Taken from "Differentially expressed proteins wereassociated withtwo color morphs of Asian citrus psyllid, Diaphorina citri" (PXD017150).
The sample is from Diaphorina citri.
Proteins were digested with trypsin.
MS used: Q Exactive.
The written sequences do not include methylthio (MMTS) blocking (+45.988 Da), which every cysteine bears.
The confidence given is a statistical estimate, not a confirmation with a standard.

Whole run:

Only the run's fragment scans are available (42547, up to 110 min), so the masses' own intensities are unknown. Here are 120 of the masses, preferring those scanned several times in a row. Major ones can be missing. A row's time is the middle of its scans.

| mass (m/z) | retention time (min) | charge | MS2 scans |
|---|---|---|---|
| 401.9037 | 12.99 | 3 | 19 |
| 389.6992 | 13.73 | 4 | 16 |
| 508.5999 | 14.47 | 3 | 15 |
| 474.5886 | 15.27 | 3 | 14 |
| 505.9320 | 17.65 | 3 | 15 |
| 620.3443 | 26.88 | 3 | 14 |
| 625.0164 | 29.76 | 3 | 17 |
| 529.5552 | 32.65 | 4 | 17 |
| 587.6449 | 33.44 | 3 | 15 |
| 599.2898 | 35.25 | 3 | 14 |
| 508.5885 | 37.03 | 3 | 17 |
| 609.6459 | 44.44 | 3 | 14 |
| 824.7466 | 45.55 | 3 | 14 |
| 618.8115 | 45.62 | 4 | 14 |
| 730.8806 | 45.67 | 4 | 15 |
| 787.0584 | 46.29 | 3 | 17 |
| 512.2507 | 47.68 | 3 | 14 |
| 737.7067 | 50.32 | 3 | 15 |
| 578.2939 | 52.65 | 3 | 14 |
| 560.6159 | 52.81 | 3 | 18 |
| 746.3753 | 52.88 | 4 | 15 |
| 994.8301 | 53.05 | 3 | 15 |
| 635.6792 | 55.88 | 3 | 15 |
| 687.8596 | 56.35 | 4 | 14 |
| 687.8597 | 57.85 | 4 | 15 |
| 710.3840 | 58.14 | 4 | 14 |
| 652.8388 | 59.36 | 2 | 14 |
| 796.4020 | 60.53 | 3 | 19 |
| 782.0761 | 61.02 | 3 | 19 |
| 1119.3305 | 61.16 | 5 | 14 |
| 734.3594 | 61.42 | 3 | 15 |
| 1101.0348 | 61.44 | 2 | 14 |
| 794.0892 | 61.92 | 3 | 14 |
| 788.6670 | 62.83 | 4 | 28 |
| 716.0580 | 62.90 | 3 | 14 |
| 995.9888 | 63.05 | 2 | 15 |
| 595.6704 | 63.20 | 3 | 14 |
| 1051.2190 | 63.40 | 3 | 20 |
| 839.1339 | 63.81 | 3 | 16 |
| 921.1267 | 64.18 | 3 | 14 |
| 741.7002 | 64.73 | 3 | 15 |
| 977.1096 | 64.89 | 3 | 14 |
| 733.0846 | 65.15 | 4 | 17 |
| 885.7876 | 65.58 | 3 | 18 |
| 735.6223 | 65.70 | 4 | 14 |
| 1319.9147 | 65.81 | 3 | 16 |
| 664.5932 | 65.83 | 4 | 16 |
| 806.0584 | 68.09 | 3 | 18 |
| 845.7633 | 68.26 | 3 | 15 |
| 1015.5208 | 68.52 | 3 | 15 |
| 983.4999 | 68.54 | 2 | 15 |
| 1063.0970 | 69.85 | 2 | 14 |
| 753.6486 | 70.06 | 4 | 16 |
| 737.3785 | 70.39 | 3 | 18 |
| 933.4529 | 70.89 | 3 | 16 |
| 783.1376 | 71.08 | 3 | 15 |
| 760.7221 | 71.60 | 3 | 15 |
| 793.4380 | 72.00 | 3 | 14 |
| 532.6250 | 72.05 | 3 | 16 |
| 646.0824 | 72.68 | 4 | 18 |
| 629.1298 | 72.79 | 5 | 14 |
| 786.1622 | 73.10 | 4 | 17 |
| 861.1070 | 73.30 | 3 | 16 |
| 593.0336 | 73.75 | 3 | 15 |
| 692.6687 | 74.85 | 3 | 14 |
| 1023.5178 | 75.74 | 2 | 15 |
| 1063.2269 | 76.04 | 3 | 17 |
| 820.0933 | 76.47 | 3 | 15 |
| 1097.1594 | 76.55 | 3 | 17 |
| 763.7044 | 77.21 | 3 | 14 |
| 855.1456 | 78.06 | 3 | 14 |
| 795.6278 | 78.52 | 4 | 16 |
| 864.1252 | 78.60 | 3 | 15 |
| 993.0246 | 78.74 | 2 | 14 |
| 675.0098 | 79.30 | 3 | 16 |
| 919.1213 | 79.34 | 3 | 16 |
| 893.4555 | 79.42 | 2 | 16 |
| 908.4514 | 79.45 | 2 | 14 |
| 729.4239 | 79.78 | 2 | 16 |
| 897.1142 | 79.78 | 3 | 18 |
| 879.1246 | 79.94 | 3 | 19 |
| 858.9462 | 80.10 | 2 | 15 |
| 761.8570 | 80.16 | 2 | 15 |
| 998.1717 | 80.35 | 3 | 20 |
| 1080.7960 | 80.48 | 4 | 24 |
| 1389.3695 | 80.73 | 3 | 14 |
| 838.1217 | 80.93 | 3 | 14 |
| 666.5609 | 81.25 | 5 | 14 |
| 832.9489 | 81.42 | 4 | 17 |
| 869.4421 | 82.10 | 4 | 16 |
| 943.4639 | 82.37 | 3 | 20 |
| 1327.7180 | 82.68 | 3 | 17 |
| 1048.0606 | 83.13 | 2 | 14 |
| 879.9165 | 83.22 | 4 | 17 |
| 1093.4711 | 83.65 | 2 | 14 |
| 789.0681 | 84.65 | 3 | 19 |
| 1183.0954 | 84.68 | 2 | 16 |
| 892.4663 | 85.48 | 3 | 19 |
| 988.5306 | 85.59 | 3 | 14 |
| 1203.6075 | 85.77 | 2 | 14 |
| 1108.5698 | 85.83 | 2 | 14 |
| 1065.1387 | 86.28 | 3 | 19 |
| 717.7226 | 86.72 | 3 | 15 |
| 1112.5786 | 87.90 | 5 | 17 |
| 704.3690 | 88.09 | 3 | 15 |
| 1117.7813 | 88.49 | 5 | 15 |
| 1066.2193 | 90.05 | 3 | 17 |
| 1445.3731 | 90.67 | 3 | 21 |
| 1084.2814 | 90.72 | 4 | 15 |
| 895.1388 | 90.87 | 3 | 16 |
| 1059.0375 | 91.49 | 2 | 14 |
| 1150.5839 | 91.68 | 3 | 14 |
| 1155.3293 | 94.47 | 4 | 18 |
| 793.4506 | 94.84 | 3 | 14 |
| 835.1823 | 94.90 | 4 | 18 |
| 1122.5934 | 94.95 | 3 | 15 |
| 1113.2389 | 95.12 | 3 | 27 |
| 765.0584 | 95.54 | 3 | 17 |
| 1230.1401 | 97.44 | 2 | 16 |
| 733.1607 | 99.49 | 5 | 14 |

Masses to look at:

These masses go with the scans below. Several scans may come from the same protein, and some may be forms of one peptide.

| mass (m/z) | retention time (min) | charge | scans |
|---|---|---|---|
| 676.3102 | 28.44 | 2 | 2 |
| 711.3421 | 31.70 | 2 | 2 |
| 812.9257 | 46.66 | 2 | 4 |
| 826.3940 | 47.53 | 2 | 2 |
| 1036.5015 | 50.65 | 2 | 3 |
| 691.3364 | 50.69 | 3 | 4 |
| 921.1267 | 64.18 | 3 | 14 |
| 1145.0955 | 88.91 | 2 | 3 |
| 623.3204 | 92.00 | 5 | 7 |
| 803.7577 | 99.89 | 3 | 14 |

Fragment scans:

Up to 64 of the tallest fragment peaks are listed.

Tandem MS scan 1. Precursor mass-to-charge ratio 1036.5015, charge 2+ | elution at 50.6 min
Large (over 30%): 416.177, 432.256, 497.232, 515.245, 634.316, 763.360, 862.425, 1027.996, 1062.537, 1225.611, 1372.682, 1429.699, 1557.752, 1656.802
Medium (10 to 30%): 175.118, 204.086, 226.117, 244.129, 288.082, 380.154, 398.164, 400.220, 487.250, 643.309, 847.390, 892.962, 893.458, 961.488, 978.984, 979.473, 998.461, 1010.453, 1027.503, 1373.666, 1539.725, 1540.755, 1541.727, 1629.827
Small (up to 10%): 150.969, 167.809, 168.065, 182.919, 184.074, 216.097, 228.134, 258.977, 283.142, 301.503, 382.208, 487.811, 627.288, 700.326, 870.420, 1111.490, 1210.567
What each peak is: 175.118 y1; 432.256 y4; 634.316 y6; 763.360 y7; 862.425 y8; 961.488 y9; 1062.537 y10; 1225.611 y11; 1372.682 y12; 1429.699 y13; 1557.752 y14; 1656.802 y15; 892.962 y16^2; 978.984 y18^2; 288.082 b3; 416.177 b4; 515.245 b5; 643.309 b6; 700.326 b7; 847.390 b8; 1010.453 b9; 1111.490 b10; 1210.567 b11; 1539.725 y14-H2O; 1540.755 y14-NH3; 398.164 b4-H2O; 497.232 b5-H2O; 487.250 a5; 1027.503 parent-H2O^2; 1027.996 parent-NH3^2; 228.134 internal VQ; 244.129 internal DK; 400.220 internal GDKV
Leading candidate: DGDKVQGFYTVVESDGSLR
Confidence: 99%

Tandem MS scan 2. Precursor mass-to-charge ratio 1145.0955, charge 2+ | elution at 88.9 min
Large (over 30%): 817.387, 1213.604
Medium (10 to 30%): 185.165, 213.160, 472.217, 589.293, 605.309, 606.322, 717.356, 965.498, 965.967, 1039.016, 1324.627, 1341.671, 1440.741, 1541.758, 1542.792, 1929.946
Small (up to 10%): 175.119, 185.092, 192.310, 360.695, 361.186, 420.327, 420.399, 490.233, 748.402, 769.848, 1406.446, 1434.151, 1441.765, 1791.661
What each peak is: 175.119 y1; 361.186 y3; 605.309 y5; 817.387 y7; 1213.604 y10; 1341.671 y11; 1440.741 y12; 1929.946 y17; 1039.016 y18^2; 213.160 b2; 748.402 b7; 1324.627 y11-NH3; 185.165 a2; 185.092 internal PS; 490.233 internal PSGFT
Leading candidate: LVFPSGFTVQPWIPDMLGER
Confidence: 99%

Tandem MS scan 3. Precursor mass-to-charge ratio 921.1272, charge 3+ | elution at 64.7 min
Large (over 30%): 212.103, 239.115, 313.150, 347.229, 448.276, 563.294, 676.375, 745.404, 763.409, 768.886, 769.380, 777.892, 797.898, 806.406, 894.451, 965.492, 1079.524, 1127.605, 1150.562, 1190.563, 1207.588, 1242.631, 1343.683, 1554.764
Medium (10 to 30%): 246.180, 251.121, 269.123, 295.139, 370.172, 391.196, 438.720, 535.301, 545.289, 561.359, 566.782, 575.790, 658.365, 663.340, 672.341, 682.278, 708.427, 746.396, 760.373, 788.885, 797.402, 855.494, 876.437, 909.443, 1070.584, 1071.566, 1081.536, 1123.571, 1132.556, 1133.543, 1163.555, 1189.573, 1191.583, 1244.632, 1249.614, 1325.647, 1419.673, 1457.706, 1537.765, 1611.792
What each peak is: none made
Leading candidate: no reliable match

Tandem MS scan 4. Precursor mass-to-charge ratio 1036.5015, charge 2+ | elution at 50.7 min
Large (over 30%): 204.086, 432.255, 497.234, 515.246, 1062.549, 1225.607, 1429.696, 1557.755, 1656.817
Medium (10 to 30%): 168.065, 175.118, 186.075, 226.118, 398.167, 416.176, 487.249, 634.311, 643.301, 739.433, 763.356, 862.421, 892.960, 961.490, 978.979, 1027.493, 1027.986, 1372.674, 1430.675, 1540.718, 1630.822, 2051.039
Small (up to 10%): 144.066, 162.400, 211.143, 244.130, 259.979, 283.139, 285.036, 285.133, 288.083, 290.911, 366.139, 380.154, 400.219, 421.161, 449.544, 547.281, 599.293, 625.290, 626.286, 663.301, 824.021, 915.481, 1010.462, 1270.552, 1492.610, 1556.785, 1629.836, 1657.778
Same precursor as scan 1 and at about the same time. The peaks in common include scan 1's y10, y11, y12, y13, y14, y15, y16^2 and y18^2.
What each peak is: 175.118 y1; 432.255 y4; 547.281 y5; 634.311 y6; 763.356 y7; 862.421 y8; 961.490 y9; 1062.549 y10; 1225.607 y11; 1372.674 y12; 1429.696 y13; 1557.755 y14; 1656.817 y15; 892.960 y16^2; 978.979 y18^2; 288.083 b3; 416.176 b4; 515.246 b5; 643.301 b6; 1010.462 b9; 1540.718 y14-NH3; 398.167 b4-H2O; 497.234 b5-H2O; 625.290 b6-H2O; 626.286 b6-NH3; 487.249 a5; 1027.493 parent-H2O^2; 1027.986 parent-NH3^2; 244.130 internal DK; 400.219 internal GDKV
Leading candidate: DGDKVQGFYTVVESDGSLR
Confidence: 99%

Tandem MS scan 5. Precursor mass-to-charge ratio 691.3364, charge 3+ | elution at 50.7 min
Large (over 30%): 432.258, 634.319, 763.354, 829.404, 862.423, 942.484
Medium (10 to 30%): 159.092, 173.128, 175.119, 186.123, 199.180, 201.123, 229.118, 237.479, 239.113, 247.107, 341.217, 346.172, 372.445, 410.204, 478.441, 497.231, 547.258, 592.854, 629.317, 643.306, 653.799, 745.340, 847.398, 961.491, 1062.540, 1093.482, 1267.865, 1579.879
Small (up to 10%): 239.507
The same neutral mass as scan 1, at another charge and at about the same time. The peaks in common include scan 1's b8, y1, y4, y6, y7, y8, y9 and y10.
What each peak is: 175.119 y1; 432.258 y4; 634.319 y6; 763.354 y7; 862.423 y8; 961.491 y9; 1062.540 y10; 643.306 b6; 847.398 b8; 745.340 y7-H2O; 497.231 b5-H2O; 1093.482 b10-H2O; 547.258 b10-H2O^2; 173.128 internal TV-CO; 201.123 internal TV; 229.118 internal VE
Leading candidate: DGDKVQGFYTVVESDGSLR
Confidence: 99%

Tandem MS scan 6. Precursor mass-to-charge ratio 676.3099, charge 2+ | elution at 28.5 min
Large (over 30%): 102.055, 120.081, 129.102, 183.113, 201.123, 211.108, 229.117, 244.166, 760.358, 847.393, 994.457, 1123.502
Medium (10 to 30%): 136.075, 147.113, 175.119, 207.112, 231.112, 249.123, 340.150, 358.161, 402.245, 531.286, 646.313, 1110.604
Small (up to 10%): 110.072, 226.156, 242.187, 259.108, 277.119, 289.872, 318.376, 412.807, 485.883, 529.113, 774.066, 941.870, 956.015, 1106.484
What each peak is: 175.119 y1; 402.245 y3; 531.286 y4; 646.313 y5; 760.358 y6; 847.393 y7; 994.457 y8; 1123.502 y9; 229.117 b2; 358.161 b3; 1106.484 y9-NH3; 211.108 b2-H2O; 340.150 b3-H2O; 102.055 a1; 201.123 a2; 249.123 internal EF-CO; 259.108 internal EF-H2O; 277.119 internal EF; 120.081 Imm-F
Leading candidate: EVEFSNDENIR
Confidence: 99%

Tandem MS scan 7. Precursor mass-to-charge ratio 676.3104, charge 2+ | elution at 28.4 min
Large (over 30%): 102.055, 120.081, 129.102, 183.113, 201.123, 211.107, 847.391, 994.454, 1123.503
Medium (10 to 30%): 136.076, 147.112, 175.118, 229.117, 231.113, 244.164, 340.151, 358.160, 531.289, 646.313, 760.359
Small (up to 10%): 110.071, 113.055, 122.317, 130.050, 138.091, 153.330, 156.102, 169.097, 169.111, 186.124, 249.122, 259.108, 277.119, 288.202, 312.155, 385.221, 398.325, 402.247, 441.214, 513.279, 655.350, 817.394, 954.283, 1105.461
The same precursor as scan 6 and at about the same time. Recurring here: scan 6's y1, y3, y4, y5, y6, y7, y8 and y9.
What each peak is: 175.118 y1; 288.202 y2; 402.247 y3; 531.289 y4; 646.313 y5; 760.359 y6; 847.391 y7; 994.454 y8; 1123.503 y9; 229.117 b2; 358.160 b3; 385.221 y3-NH3; 513.279 y4-H2O; 211.107 b2-H2O; 340.151 b3-H2O; 102.055 a1; 201.123 a2; 249.122 internal EF-CO; 259.108 internal EF-H2O; 277.119 internal EF; 120.081 Imm-F
Leading candidate: EVEFSNDENIR
Confidence: 99%

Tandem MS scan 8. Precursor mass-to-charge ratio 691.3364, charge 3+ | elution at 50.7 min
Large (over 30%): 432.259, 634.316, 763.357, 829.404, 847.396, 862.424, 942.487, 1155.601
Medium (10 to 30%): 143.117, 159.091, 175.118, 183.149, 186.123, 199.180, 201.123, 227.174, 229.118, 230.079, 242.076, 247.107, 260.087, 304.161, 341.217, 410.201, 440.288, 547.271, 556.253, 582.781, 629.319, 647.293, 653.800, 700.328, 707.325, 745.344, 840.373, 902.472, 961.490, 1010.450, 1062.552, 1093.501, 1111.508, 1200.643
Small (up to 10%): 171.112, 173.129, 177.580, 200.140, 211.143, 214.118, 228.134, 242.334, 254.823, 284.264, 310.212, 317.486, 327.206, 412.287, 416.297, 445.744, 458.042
The same precursor as scan 5 and at about the same time. The peaks in common include scan 5's b8, y1, y4, y6, y7, y8, y9 and y10.
What each peak is: 175.118 y1; 432.259 y4; 634.316 y6; 763.357 y7; 862.424 y8; 961.490 y9; 1062.552 y10; 700.328 b7; 847.396 b8; 1010.450 b9; 1111.508 b10; 556.253 b10^2; 745.344 y7-H2O; 1093.501 b10-H2O; 840.373 b16-H2O^2; 260.087 a3; 173.129 internal TV-CO; 200.140 internal VQ-CO; 201.123 internal TV; 228.134 internal VQ; 229.118 internal VE
Leading candidate: DGDKVQGFYTVVESDGSLR
Confidence: 99%

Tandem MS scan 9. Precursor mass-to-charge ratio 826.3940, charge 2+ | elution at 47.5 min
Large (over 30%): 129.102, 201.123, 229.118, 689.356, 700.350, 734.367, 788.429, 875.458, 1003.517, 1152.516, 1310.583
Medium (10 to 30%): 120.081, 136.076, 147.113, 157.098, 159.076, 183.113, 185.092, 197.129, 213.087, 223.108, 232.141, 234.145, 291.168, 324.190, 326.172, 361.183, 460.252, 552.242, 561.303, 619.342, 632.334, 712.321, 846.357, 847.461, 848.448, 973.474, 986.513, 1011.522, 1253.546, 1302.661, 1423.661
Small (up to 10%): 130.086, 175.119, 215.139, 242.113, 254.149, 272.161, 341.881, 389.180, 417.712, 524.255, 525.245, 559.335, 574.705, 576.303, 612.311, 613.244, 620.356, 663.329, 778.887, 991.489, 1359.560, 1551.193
What each peak is: 175.119 y1; 232.141 y2; 361.183 y3; 460.252 y4; 561.303 y5; 632.334 y6; 689.356 y7; 788.429 y8; 875.458 y9; 1003.517 y10; 1152.516 y11; 1253.546 y12; 1310.583 y13; 1423.661 y14; 229.118 b2; 324.190 b3-H2O; 846.357 b8-H2O; 201.123 a2; 129.102 internal VG-CO; 157.098 internal VG; 159.076 internal GT; 254.149 internal LGT-H2O; 272.161 internal LGT
Leading candidate: EVLGTCQSVGATVEGR
Confidence: 99%

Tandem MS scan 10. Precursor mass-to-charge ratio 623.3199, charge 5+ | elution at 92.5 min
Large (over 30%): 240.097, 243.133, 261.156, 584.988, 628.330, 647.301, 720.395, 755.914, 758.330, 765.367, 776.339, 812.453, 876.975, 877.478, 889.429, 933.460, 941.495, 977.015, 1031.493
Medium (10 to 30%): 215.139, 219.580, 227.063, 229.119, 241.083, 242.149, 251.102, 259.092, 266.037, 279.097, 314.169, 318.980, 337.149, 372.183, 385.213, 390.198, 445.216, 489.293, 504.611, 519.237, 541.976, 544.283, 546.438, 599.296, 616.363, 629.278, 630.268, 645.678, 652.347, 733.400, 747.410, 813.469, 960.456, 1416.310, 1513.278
What each peak is: none made
Leading candidate: no peptide assigned

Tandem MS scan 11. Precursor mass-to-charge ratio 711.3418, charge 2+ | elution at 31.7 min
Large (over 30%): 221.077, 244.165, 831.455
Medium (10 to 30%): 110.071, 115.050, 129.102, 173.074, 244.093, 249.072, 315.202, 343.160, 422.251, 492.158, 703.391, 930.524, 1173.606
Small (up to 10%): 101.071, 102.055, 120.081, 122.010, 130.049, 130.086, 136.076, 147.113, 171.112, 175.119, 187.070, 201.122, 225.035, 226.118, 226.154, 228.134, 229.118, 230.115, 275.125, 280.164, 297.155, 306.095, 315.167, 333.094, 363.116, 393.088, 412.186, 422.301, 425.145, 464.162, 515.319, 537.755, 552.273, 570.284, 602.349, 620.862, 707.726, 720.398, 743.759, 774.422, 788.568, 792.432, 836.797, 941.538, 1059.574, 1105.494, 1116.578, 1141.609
What each peak is: 147.113 y1; 244.165 y2; 315.202 y3; 515.319 y5; 602.349 y6; 703.391 y7; 831.455 y9; 930.524 y10; 1059.574 y11; 1116.578 y12; 1173.606 y13; 249.072 b2; 306.095 b3; 363.116 b4; 492.158 b5; 129.102 y1-H2O; 130.086 y1-NH3; 226.154 y2-H2O; 122.010 a1; 221.077 a2; 464.162 a5; 115.050 internal GG; 187.070 internal GE; 201.122 internal SL; 228.134 internal VGA; 229.118 internal EV; 230.115 internal GAT; 244.093 internal GGE; 343.160 internal VGGE; 102.055 Imm-E
Leading candidate: CVGGEVGATSSLAPK
Confidence: 99%

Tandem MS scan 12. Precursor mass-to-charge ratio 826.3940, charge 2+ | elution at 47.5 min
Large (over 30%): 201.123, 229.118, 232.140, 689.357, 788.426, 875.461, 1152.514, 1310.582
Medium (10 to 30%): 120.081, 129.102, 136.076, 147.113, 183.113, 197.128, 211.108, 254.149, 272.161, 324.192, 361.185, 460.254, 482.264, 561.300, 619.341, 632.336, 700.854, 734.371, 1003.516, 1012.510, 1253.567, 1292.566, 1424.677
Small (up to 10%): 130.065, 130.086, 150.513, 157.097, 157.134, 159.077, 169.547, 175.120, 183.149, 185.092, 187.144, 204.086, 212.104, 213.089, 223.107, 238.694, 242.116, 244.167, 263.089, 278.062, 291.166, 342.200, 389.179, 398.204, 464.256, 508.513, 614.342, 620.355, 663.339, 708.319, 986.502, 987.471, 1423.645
The same precursor as scan 9 and at about the same time. Recurring here: scan 9's y6, y7, y8, y9, y10, y11, y12 and y13.
What each peak is: 175.120 y1; 232.140 y2; 361.185 y3; 460.254 y4; 561.300 y5; 632.336 y6; 689.357 y7; 788.426 y8; 875.461 y9; 1003.516 y10; 1152.514 y11; 1253.567 y12; 1310.582 y13; 229.118 b2; 342.200 b3; 1292.566 y13-H2O; 211.108 b2-H2O; 324.192 b3-H2O; 482.264 b5-H2O; 201.123 a2; 129.102 internal VG-CO; 157.097 internal VG; 159.077 internal GT; 254.149 internal LGT-H2O; 272.161 internal LGT; 278.062 internal CQ
Leading candidate: EVLGTCQSVGATVEGR
Confidence: 99%

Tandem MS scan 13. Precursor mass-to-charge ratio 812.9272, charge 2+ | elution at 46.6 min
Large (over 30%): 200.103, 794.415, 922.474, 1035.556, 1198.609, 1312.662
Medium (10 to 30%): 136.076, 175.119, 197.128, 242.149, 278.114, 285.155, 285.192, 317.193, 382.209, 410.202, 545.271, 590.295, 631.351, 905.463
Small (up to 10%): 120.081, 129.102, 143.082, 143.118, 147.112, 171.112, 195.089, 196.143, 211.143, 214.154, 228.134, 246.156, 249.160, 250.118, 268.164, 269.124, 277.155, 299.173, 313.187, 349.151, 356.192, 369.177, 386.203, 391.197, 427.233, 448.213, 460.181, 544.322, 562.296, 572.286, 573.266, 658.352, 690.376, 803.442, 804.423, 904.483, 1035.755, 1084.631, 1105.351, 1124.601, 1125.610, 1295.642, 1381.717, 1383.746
What each peak is: 175.119 y1; 246.156 y2; 317.193 y3; 544.322 y5; 631.351 y6; 794.415 y7; 922.474 y8; 1035.556 y9; 1198.609 y10; 1312.662 y11; 143.082 b2; 200.103 b3; 313.187 b4; 427.233 b5; 590.295 b6; 1295.642 y11-NH3; 410.202 b5-NH3; 572.286 b6-H2O; 573.266 b6-NH3; 285.192 a4; 562.296 a6; 143.118 internal GL-CO; 171.112 internal GL; 214.154 internal IQ-CO; 228.134 internal LN; 242.149 internal IQ; 249.160 internal YI-CO; 250.118 internal NY-CO; 277.155 internal YI; 278.114 internal NY; 285.155 internal GLN; 299.173 internal NIA; 356.192 internal AGLN; 386.203 internal SNIA; 391.197 internal LNY; 136.076 Imm-Y
Leading candidate: AAGLNYIQYSNIAAR
Confidence: 99%

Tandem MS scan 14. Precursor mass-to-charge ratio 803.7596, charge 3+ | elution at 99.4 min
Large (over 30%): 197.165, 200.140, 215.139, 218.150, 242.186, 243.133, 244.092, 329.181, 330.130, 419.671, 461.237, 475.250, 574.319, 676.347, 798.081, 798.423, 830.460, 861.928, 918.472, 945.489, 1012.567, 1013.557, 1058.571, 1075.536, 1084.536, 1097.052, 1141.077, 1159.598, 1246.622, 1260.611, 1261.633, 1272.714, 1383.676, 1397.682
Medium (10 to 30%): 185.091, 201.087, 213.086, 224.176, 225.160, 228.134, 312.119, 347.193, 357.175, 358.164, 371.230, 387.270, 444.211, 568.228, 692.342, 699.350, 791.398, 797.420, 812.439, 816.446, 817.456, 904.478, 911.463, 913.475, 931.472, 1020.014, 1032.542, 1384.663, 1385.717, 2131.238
What each peak is: none made
Leading candidate: no reliable match

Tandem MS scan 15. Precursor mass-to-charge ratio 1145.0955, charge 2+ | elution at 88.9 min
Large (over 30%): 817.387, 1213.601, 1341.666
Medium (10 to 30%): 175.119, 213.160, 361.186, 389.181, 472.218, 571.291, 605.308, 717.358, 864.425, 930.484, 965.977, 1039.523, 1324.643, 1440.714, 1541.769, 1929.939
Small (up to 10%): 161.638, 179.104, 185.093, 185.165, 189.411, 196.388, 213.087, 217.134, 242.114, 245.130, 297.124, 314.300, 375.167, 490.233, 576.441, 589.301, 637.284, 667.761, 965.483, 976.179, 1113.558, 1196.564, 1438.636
Same precursor as scan 2 and at about the same time. Recurring here: scan 2's y1, y3, y5, y7, y10, y11, y12 and y17.
What each peak is: 175.119 y1; 361.186 y3; 605.308 y5; 817.387 y7; 930.484 y8; 1213.601 y10; 1341.666 y11; 1440.714 y12; 1541.769 y13; 1929.939 y17; 965.483 y17^2; 213.160 b2; 1196.564 y10-NH3; 1324.643 y11-NH3; 864.425 y15-H2O^2; 185.165 a2; 185.093 internal PS; 213.087 internal PD; 217.134 internal FP-CO; 242.114 internal PSG; 245.130 internal FP; 389.181 internal FPSG; 490.233 internal PSGFT; 589.301 internal PSGFTV; 965.977 y17^2+i
Leading candidate: LVFPSGFTVQPWIPDMLGER
Confidence: 99%

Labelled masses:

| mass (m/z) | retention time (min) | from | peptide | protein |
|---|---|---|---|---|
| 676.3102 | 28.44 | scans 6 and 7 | EVEFSNDENIR | Uncharacterized protein LOC103522928 (A0A1S3DR82) |
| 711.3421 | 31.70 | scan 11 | CVGGEVGATSSLAPK | Large ribosomal subunit protein uL11 (A0A1S4EIR4) |
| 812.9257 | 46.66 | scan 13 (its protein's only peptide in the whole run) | AAGLNYIQYSNIAAR | Protein stunted-like isoform X1 (A0A1S3CVX0) (rests on one peptide) |
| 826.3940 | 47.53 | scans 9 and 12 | EVLGTCQSVGATVEGR | Large ribosomal subunit protein uL11 (A0A1S4EIR4) |
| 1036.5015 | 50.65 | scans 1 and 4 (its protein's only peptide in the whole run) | DGDKVQGFYTVVESDGSLR | Cuticle protein 8-like (A0A1S3DPJ7) (rests on one peptide) |
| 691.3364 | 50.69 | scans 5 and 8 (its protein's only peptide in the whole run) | DGDKVQGFYTVVESDGSLR | Cuticle protein 8-like (A0A1S3DPJ7) (rests on one peptide) |
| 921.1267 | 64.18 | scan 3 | unassigned | - |
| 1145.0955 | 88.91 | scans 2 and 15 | LVFPSGFTVQPWIPDMLGER | Uncharacterized protein LOC103522928 (A0A1S3DR82) |
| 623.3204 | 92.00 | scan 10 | unassigned | - |
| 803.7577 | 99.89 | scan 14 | unassigned | - |

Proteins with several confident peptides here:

- Scans 2, 6, 7 and 15: 2 peptides of Uncharacterized protein LOC103522928 (LOC103522928, A0A1S3DR82). These scans cover residues 337-367 of its 426 residues.
- Scans 9, 11 and 12: 2 peptides of Large ribosomal subunit protein uL11 (LOC103515306, A0A1S4EIR4). These scans cover residues 17-31 and 131-146 of its 165 residues.